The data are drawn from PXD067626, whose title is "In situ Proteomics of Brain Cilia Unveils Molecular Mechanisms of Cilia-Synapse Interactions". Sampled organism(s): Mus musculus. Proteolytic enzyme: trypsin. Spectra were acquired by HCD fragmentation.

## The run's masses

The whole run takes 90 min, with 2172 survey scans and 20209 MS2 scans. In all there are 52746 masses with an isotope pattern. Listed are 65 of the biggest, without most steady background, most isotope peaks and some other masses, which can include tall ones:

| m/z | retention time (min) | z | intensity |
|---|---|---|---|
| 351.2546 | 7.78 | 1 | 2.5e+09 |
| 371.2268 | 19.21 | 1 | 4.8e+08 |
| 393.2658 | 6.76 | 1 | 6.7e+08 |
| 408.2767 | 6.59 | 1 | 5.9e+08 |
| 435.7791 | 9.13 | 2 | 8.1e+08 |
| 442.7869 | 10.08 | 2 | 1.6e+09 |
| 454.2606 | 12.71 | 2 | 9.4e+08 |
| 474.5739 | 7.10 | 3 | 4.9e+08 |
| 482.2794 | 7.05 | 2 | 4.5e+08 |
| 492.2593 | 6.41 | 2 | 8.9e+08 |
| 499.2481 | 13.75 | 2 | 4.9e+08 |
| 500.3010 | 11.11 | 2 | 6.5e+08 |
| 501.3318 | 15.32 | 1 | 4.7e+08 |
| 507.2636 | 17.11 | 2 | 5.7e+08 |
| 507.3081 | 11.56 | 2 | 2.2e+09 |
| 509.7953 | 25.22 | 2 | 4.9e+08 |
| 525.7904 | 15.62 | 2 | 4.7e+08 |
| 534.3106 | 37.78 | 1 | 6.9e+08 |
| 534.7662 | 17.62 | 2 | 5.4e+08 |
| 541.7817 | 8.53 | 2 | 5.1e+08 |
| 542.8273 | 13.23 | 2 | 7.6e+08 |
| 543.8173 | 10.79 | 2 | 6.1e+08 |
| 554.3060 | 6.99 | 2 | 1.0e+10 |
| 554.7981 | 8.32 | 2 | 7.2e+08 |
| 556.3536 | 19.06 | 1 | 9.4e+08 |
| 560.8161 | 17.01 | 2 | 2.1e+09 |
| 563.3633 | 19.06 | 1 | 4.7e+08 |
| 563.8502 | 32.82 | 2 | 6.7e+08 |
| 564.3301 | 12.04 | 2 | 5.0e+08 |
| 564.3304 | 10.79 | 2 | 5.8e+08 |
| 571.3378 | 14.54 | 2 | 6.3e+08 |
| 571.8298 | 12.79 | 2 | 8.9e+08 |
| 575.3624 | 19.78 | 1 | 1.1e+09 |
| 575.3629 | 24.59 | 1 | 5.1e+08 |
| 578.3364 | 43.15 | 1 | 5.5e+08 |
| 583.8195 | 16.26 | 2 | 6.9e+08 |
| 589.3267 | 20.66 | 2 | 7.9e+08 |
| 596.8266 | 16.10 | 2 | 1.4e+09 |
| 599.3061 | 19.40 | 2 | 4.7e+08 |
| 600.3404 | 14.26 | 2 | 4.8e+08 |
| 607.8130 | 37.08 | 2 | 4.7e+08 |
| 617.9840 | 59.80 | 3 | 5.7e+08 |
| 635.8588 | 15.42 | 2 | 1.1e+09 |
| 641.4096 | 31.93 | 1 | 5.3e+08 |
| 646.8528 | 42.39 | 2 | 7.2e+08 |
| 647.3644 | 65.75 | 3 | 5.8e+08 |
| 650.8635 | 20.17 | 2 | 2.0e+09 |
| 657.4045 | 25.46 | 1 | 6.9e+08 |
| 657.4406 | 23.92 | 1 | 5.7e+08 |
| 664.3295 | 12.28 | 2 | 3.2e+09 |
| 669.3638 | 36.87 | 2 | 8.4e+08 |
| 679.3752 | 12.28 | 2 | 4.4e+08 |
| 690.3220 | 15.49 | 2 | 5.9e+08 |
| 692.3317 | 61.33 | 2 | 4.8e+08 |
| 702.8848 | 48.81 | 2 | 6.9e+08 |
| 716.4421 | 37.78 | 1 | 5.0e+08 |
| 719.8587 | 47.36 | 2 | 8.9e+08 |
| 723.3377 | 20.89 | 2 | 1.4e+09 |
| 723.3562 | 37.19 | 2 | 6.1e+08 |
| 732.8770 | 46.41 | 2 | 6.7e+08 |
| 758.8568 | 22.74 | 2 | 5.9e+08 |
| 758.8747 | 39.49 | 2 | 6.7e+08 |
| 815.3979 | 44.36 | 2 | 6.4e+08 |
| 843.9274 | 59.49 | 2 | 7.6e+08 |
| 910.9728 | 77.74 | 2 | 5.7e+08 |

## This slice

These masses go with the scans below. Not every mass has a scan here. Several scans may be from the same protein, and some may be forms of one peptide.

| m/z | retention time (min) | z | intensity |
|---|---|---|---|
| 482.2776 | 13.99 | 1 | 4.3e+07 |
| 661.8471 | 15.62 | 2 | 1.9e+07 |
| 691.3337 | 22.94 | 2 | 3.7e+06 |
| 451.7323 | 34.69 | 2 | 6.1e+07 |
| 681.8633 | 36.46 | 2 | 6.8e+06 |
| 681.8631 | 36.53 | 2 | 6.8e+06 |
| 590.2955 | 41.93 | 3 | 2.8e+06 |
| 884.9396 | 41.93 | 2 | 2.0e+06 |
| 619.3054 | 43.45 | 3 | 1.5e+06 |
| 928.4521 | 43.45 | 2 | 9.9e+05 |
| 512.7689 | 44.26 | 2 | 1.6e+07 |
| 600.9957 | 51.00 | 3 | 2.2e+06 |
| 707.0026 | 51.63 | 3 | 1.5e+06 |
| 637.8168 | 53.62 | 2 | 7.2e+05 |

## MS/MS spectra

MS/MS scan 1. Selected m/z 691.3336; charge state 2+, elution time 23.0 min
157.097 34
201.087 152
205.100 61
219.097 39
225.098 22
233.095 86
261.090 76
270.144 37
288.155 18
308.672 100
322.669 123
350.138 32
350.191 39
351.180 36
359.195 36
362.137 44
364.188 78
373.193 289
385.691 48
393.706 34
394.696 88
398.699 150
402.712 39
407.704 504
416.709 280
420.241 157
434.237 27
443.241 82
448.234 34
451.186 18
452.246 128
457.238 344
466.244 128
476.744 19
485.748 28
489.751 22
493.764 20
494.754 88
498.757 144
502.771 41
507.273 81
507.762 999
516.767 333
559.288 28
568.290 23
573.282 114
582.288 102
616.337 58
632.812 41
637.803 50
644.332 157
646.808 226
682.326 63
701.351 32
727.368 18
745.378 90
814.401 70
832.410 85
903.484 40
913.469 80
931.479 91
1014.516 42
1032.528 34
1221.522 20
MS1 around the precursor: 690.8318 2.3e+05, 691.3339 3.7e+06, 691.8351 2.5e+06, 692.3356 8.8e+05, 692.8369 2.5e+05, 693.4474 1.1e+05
Labelled peaks: 219.097 y2, 350.138 y3, 451.186 y4, 420.241 b1, 507.273 b2, 644.332 b3, 745.378 b4, 832.410 b5, 416.709 b5(2+), 931.479 b6, 466.244 b6(2+), 1032.528 b7, 516.767 b7(2+), 582.288 b8(2+), 646.808 b9(2+), 201.087 y2-18, 727.368 b4-18, 814.401 b5-18, 407.704 b5-18(2+), 913.469 b6-18, 457.238 b6-18(2+), 1014.516 b7-18, 507.762 b7-18(2+), 573.282 b8-18(2+), 637.803 b9-18(2+), 616.337 a3, 903.484 a6, 682.326 prec-18(2+), 205.100 int(TM-28), 225.098 int(SH), 233.095 int(TM), 261.090 int(ME), 270.144 int(TSV-18), 288.155 int(TSV), 362.137 int(TME)
What it could be: {"(+304.21)-DSHTSVTMEA": "confident, 99%"}
From: Active breakpoint cluster region-related protein (Abr, Q5SSL4)

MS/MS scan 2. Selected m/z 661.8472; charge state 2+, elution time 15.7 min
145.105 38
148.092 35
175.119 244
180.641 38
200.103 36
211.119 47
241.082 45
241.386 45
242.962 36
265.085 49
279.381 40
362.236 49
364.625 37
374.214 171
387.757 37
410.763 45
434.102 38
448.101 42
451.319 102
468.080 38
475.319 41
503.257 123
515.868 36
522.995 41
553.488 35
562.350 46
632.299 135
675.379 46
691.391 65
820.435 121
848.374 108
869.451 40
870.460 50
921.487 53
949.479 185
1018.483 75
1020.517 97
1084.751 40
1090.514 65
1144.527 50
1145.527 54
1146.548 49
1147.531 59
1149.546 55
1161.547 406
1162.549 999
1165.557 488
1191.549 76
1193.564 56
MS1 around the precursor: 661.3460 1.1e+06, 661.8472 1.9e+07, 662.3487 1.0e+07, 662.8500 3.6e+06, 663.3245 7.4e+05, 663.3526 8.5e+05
Labelled peaks: 175.119 y1, 374.214 y3, 503.257 y4, 632.299 y5, 848.374 y7, 362.236 b1, 475.319 b2, 562.350 b3, 691.391 b4, 820.435 b5, 949.479 b6, 1020.517 b7, 921.487 a6
What it could be: {"(+304.21)-GLSEEEAQR": "confident, 99%"}
From: NAD-dependent malic enzyme, mitochondrial (Me2, Q99KE1)

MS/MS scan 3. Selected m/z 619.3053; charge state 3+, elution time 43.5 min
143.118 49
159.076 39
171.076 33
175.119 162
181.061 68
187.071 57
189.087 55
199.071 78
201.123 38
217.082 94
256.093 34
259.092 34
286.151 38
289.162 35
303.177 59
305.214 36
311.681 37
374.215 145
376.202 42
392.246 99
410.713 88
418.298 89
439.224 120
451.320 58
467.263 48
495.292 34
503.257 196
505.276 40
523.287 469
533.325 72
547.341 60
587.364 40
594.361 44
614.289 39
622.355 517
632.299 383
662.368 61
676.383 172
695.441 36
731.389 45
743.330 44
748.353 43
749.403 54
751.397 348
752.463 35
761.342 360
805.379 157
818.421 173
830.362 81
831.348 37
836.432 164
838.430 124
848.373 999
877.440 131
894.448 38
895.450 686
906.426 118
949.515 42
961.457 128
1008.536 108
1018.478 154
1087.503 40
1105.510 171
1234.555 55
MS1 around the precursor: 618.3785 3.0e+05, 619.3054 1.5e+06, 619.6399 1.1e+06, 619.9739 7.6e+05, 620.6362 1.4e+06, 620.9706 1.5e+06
Compared with scan 2, this peptide measures about 533.21 Da heavier. Recurring here: scan 2's y1, y3, y4, y5 and y7. Moved by the same mass: that scan's b1 to 895.450 (b6 here), b2 to 1008.536 (b7 here).
Labelled peaks: 175.119 y1, 303.177 y2, 374.215 y3, 503.257 y4, 632.299 y5, 761.342 y6, 848.373 y7, 961.457 y8, 1018.478 y9, 1105.510 y10, 1234.555 y11, 392.246 b1, 523.287 b2, 622.355 b3, 751.397 b4, 838.430 b5, 895.450 b6, 1008.536 b7, 286.151 y2-17, 614.289 y5-18, 743.330 y6-18, 830.362 y7-18, 831.348 y7-17, 1087.503 y10-18, 505.276 b2-18, 877.440 b6-18, 495.292 a2, 594.361 a3, 189.087 int(ES-28), 199.071 int(ES-18), 201.123 int(LS), 217.082 int(ES), 259.092 int(EE), 305.214 cleaved tag
What it could be: {"(+304.21)-SMVESGLSEEEAQR": "confident, 99%"}
From: NAD-dependent malic enzyme, mitochondrial (Me2, Q99KE1)

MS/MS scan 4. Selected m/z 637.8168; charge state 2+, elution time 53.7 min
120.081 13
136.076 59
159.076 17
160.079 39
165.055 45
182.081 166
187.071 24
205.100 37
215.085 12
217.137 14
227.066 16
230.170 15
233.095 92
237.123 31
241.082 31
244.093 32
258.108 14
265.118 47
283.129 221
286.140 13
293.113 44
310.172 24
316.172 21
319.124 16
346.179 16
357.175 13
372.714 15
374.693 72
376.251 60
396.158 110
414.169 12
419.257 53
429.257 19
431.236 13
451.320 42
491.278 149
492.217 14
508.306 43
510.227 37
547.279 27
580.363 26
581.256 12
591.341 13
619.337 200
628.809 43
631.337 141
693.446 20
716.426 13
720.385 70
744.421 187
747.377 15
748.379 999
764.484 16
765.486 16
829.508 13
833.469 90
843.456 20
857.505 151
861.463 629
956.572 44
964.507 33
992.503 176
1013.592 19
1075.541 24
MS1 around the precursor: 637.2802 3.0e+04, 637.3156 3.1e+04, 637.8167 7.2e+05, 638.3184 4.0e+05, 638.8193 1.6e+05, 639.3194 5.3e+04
Labelled peaks: 182.081 y1, 283.129 y2, 414.169 y3, 376.251 b1, 491.278 b2, 619.337 b3, 748.379 b4, 861.463 b5, 992.503 b6, 265.118 y2-18, 396.158 y3-18, 843.456 b5-18, 1075.541 b7-18, 591.341 a3, 720.385 a4, 833.469 a5, 964.507 a6, 628.809 prec-18(2+), 205.100 int(MT-28), 215.085 int(MT-18), 233.095 int(MT), 244.093 int(DQ), 258.108 int(QE), 346.179 int(LMT), 136.076 Imm-Y
What it could be: {"(+304.21)-ADQELMTY": "confident, 99%"}
From: Guanine nucleotide-binding protein G(I)/G(S)/G(T) subunit beta-1 (Gnb1, P62874)

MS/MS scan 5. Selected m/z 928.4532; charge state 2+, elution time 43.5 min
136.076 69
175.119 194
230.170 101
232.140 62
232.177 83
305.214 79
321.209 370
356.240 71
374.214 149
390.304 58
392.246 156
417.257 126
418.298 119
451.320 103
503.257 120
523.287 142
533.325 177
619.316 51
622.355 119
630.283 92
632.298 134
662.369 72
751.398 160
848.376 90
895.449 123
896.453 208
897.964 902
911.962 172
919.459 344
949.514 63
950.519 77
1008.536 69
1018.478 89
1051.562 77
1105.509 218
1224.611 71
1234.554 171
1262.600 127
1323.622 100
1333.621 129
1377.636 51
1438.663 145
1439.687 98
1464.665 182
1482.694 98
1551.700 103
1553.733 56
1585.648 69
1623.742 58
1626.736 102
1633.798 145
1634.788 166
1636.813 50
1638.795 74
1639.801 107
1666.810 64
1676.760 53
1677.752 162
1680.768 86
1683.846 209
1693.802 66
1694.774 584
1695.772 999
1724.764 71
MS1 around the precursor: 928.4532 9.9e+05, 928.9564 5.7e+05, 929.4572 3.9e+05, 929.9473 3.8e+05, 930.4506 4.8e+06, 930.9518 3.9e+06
The same neutral mass as scan 3, at another charge and at about the same time. The peaks in common include that scan's y1, y3, y4, y5, y7, y9, y10 and y11.
Labelled peaks: 175.119 y1, 374.214 y3, 503.257 y4, 632.298 y5, 848.376 y7, 1018.478 y9, 1105.509 y10, 1234.554 y11, 1333.621 y12, 1464.665 y13, 392.246 b1, 523.287 b2, 622.355 b3, 751.398 b4, 895.449 b6, 1008.536 b7, 1224.611 b9, 1482.694 b11, 1553.733 b12, 305.214 cleaved tag
What it could be: {"(+304.21)-SMVESGLSEEEAQR": "confident, 99%"}
From: NAD-dependent malic enzyme, mitochondrial (Me2, Q99KE1)

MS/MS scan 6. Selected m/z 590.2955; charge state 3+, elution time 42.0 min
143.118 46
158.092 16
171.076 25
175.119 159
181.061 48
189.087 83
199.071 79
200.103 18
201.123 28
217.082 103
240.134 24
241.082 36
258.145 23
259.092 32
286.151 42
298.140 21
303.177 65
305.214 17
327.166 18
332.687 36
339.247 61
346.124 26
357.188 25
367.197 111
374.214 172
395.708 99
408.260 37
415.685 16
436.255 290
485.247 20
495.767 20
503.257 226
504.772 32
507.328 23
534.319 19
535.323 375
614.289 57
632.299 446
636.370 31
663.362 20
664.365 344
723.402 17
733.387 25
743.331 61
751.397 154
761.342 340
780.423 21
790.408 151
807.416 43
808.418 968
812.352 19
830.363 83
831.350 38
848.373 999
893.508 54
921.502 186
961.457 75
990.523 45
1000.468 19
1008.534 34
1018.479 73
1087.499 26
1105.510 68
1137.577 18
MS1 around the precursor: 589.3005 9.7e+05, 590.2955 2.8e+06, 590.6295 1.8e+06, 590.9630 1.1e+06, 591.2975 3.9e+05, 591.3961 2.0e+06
Relative to scan 5, the neutral mass is about 87.03 Da lighter. Shared peaks include scan 5's y1, y3, y4, y5, y7, y9 and y10. Shifted by that mass: scan 5's b2 to 436.255 (b1 here), b3 to 535.323 (b2 here), b4 to 664.365 (b3 here), b6 to 808.418 (b5 here), b7 to 921.502 (b6 here).
Labelled peaks: 175.119 y1, 303.177 y2, 374.214 y3, 503.257 y4, 632.299 y5, 761.342 y6, 848.373 y7, 961.457 y8, 1018.479 y9, 1105.510 y10, 436.255 b1, 535.323 b2, 664.365 b3, 751.397 b4, 808.418 b5, 921.502 b6, 1008.534 b7, 1137.577 b8, 158.092 y1-17, 286.151 y2-17, 357.188 y3-17, 485.247 y4-18, 614.289 y5-18, 743.331 y6-18, 830.363 y7-18, 831.350 y7-17, 415.685 y7-18(2+), 1000.468 y9-18, 1087.499 y10-18, 733.387 b4-18, 790.408 b5-18, 990.523 b7-18, 408.260 a1, 507.328 a2, 636.370 a3, 723.402 a4, 780.423 a5, 893.508 a6, 189.087 int(ES-28), 199.071 int(ES-18), 200.103 int(AQ), 201.123 int(LS), 217.082 int(ES), 240.134 int(SGL-18), 241.082 int(EE-18), 258.145 int(SGL), 259.092 int(EE), 346.124 int(SEE), 305.214 cleaved tag
What it could be: {"(+304.21)-MVESGLSEEEAQR": "confident, 99%"}
From: NAD-dependent malic enzyme, mitochondrial (Me2, Q99KE1)

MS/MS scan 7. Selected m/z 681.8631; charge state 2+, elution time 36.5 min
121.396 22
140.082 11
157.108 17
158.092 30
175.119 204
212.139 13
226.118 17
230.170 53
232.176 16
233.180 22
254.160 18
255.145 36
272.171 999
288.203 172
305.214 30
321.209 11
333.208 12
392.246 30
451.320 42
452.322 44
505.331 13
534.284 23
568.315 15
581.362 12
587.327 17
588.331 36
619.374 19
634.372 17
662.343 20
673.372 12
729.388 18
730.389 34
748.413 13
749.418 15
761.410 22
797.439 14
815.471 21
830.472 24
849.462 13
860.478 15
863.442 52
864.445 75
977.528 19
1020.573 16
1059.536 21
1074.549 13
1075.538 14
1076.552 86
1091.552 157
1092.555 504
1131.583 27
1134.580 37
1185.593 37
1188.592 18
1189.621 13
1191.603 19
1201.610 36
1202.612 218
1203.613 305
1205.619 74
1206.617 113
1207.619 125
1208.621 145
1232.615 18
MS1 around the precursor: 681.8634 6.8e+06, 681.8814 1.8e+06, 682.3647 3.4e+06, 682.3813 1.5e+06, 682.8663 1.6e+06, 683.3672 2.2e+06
Labelled peaks: 175.119 y1, 272.171 y2, 392.246 b1, 505.331 b2, 619.374 b3, 748.413 b4, 863.442 b5, 1091.552 b7, 157.108 y1-18, 158.092 y1-17, 254.160 y2-18, 255.145 y2-17, 305.214 cleaved tag
What it could be: {"(+304.21)-SINEDIDPR": "confident, 99%"}
From: Active breakpoint cluster region-related protein (Abr, Q5SSL4)

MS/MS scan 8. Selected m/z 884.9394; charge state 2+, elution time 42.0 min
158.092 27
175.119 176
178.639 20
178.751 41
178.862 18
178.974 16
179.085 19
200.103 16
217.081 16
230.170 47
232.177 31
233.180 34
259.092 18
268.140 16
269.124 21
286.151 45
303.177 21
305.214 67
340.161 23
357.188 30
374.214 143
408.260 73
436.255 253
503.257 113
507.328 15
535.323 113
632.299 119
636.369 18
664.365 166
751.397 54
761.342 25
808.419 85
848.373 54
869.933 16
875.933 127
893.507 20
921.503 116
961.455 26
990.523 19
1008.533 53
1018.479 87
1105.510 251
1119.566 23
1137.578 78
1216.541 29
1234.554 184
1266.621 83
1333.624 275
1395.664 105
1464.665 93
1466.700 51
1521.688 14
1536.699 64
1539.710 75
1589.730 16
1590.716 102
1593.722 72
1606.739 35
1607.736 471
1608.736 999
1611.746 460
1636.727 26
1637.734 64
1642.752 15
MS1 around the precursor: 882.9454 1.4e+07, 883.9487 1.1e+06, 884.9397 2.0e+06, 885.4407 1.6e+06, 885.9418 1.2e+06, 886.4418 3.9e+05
Same neutral mass as scan 6, in a different charge state and at about the same time. Recurring here: that scan's y3, y4, y5, y6, y7, y8, y9 and y10.
Labelled peaks: 175.119 y1, 303.177 y2, 374.214 y3, 503.257 y4, 632.299 y5, 761.342 y6, 848.373 y7, 961.455 y8, 1018.479 y9, 1105.510 y10, 1234.554 y11, 1333.624 y12, 436.255 b1, 535.323 b2, 664.365 b3, 751.397 b4, 808.419 b5, 921.503 b6, 1008.533 b7, 1137.578 b8, 1266.621 b9, 1395.664 b10, 1466.700 b11, 158.092 y1-17, 286.151 y2-17, 357.188 y3-17, 1216.541 y11-18, 990.523 b7-18, 1119.566 b8-18, 408.260 a1, 507.328 a2, 636.369 a3, 893.507 a6, 875.933 prec-18(2+), 200.103 int(AQ), 217.081 int(ES), 259.092 int(EE), 305.214 cleaved tag
What it could be: {"(+304.21)-MVESGLSEEEAQR": "confident, 99%"}
From: NAD-dependent malic enzyme, mitochondrial (Me2, Q99KE1)

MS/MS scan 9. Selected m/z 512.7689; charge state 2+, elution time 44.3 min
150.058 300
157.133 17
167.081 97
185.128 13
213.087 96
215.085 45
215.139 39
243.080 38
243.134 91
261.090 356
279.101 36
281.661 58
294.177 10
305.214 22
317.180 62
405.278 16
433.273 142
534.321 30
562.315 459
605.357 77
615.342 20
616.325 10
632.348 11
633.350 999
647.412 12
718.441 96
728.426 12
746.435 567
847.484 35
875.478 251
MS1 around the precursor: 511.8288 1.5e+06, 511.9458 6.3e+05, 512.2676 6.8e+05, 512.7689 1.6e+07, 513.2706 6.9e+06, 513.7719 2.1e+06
Labelled peaks: 150.058 y1, 279.101 y2, 562.315 b3, 633.350 b4, 746.435 b5, 875.478 b6, 261.090 y2-18, 615.342 b4-18, 728.426 b5-18, 534.321 a3, 605.357 a4, 718.441 a5, 847.484 a6, 157.133 int(AL-28), 185.128 int(AL), 215.139 int(LE-28), 243.134 int(LE), 305.214 cleaved tag
What it could be: {"(+304.21)-EGAALEM": "probable, 95%"}
From: Coiled-coil domain containing 202 (Ccdc202, Q9CQ47)

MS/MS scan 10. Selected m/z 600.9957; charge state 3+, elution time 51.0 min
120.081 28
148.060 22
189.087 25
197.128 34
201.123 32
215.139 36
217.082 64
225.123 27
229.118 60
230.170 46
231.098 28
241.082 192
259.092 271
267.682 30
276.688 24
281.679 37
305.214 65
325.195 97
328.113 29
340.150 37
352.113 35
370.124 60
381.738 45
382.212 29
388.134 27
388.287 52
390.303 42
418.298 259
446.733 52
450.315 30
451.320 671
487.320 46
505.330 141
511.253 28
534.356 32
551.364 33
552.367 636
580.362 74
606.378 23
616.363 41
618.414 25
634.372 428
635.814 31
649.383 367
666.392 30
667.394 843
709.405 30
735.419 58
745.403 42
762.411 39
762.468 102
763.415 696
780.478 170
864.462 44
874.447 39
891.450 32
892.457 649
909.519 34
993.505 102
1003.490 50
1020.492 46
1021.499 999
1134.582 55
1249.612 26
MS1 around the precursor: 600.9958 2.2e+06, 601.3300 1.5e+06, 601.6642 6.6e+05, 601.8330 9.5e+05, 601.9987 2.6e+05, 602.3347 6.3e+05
Labelled peaks: 451.320 y1, 552.367 y2, 276.688 y2(2+), 667.394 y3, 780.478 y4, 909.519 y5, 418.298 b1, 505.330 b2, 634.372 b3, 763.415 b4, 892.457 b5, 1021.499 b6, 1134.582 b7, 1249.612 b8, 534.356 y2-18, 267.682 y2-18(2+), 649.383 y3-18, 325.195 y3-18(2+), 762.468 y4-18, 381.738 y4-18(2+), 487.320 b2-18, 616.363 b3-18, 745.403 b4-18, 874.447 b5-18, 1003.490 b6-18, 390.303 a1, 606.378 a3, 735.419 a4, 864.462 a5, 993.505 a6, 189.087 int(SE-28), 201.123 int(LD-28), 217.082 int(SE), 229.118 int(LD), 231.098 int(EE-28), 241.082 int(EE-18), 259.092 int(EE), 370.124 int(EEE-18), 388.134 int(EEE), 305.214 cleaved tag
What it could be: {"(+304.21)-ISEEEELDTK(+304.21)": "confident, 99%"}
From: Astrocytic phosphoprotein PEA-15 (Pea15, Q62048)

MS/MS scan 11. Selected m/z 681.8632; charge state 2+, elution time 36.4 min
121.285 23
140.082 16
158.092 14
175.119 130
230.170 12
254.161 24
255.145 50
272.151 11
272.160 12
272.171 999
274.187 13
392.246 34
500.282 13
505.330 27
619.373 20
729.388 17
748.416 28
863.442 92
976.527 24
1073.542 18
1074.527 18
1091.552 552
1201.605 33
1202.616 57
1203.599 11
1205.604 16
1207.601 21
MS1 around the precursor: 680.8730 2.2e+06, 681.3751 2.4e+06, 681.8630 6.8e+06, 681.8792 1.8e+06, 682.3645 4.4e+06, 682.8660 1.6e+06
The same precursor as scan 7 and at about the same time. The peaks in common include that scan's b1, b2, b3, b4, b5, b7, y1 and y2.
Labelled peaks: 175.119 y1, 272.171 y2, 500.282 y4, 392.246 b1, 505.330 b2, 619.373 b3, 748.416 b4, 863.442 b5, 976.527 b6, 1091.552 b7, 158.092 y1-17, 254.161 y2-18, 255.145 y2-17, 1073.542 b7-18, 1074.527 b7-17
What it could be: {"(+304.21)-SINEDIDPR": "confident, 99%"}
From: Active breakpoint cluster region-related protein (Abr, Q5SSL4)

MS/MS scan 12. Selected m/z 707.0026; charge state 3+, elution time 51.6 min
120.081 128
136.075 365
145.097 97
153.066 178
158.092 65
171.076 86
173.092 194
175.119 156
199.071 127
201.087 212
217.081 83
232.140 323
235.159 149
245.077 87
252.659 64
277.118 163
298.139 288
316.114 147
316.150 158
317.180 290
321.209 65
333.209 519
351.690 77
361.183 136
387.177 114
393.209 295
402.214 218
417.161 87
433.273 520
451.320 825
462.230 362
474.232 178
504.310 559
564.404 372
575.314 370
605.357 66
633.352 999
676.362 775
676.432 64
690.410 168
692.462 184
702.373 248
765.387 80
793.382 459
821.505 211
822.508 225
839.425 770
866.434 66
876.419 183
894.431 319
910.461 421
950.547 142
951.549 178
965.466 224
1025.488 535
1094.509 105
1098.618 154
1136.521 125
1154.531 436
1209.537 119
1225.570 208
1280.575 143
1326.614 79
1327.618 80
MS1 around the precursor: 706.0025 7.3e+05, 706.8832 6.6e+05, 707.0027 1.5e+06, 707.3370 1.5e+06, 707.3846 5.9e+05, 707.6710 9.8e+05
Labelled peaks: 175.119 y1, 232.140 y2, 361.183 y3, 462.230 y4, 575.314 y5, 676.362 y6, 839.425 y7, 910.461 y8, 1025.488 y9, 1154.531 y10, 1225.570 y11, 1326.614 y12, 433.273 b1, 504.310 b2, 633.352 b3, 793.382 b4, 894.431 b5, 965.466 b6, 1094.509 b7, 1209.537 b8, 1280.575 b9, 158.092 y1-17, 1136.521 y10-18, 876.419 b5-18, 605.357 a3, 765.387 a4, 866.434 a5, 145.097 int(TA-28), 173.092 int(TA), 201.087 int(AE), 217.081 int(ED-28), 245.077 int(ED), 316.114 int(AED), 417.161 int(TAED), 136.075 Imm-Y, 1327.618 y12 iso1
What it could be: {"(+304.21)-QAEC(+57.02)TAEDAYTLTEGR": "confident, 99%"}
From: NAD-dependent malic enzyme, mitochondrial (Me2, Q99KE1)

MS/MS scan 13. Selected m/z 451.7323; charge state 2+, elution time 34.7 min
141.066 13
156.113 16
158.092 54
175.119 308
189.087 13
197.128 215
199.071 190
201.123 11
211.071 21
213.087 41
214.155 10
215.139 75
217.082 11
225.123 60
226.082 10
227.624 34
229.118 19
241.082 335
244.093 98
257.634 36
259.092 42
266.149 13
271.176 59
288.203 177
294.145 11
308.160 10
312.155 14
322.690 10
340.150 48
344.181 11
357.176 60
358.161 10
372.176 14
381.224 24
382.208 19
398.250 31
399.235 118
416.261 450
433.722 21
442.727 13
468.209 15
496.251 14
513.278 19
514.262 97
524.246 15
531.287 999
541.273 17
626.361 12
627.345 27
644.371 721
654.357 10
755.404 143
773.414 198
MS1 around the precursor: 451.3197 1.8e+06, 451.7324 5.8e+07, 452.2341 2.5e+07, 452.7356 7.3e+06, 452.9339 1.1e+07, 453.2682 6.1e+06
Labelled peaks: 175.119 y1, 288.203 y2, 416.261 y3, 531.287 y4, 266.149 y4(2+), 644.371 y5, 322.690 y5(2+), 773.414 y6, 259.092 b2, 372.176 b3, 158.092 y1-17, 271.176 y2-17, 398.250 y3-18, 399.235 y3-17, 513.278 y4-18, 514.262 y4-17, 257.634 y4-17(2+), 626.361 y5-18, 627.345 y5-17, 755.404 y6-18, 241.082 b2-18, 344.181 a3, 442.727 prec-18(2+), 201.123 int(LD-28), 229.118 int(LD), 244.093 int(DQ), 340.150 int(ELD-18), 357.176 int(LDQ), 358.161 int(ELD)
What it could be: {"(+42.01)-SELDQLR": "confident, 99%"}
From: Guanine nucleotide-binding protein G(I)/G(S)/G(T) subunit beta-1 (Gnb1, P62874)

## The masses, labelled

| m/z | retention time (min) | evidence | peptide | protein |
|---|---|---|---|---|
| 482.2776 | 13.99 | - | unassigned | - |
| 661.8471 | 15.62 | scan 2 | (+304.21)-GLSEEEAQR | Me2 |
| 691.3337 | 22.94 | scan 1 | (+304.21)-DSHTSVTMEA | Abr |
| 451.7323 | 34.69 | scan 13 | (+42.01)-SELDQLR | Gnb1 |
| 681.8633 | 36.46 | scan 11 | (+304.21)-SINEDIDPR | Abr |
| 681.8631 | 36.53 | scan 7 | (+304.21)-SINEDIDPR | Abr |
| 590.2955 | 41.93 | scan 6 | (+304.21)-MVESGLSEEEAQR | Me2 |
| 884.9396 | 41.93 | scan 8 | (+304.21)-MVESGLSEEEAQR | Me2 |
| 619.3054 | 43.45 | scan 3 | (+304.21)-SMVESGLSEEEAQR | Me2 |
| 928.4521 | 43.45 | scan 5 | (+304.21)-SMVESGLSEEEAQR | Me2 |
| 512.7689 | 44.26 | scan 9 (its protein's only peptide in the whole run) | (+304.21)-EGAALEM | Ccdc202 (rests on one peptide) |
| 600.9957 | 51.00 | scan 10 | (+304.21)-ISEEEELDTK(+304.21) | Pea15 |
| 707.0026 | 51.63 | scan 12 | (+304.21)-QAEC(+57.02)TAEDAYTLTEGR | Me2 |
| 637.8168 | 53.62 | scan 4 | (+304.21)-ADQELMTY | Gnb1 |

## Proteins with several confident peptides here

- Scans 1, 7 and 11: 2 peptides of Active breakpoint cluster region-related protein (Abr, Q5SSL4). These scans cover residues 225-234 and 280-288 of its 859 residues.
- Scans 2, 3, 5, 6, 8 and 12: 4 peptides of NAD-dependent malic enzyme, mitochondrial (Me2, Q99KE1). These scans cover residues 326-339 and 425-440 of its 589 residues.
- Scans 4 and 13: 2 peptides of Guanine nucleotide-binding protein G(I)/G(S)/G(T) subunit beta-1 (Gnb1, P62874). These scans cover residues 2-8 and 257-264 of its 340 residues.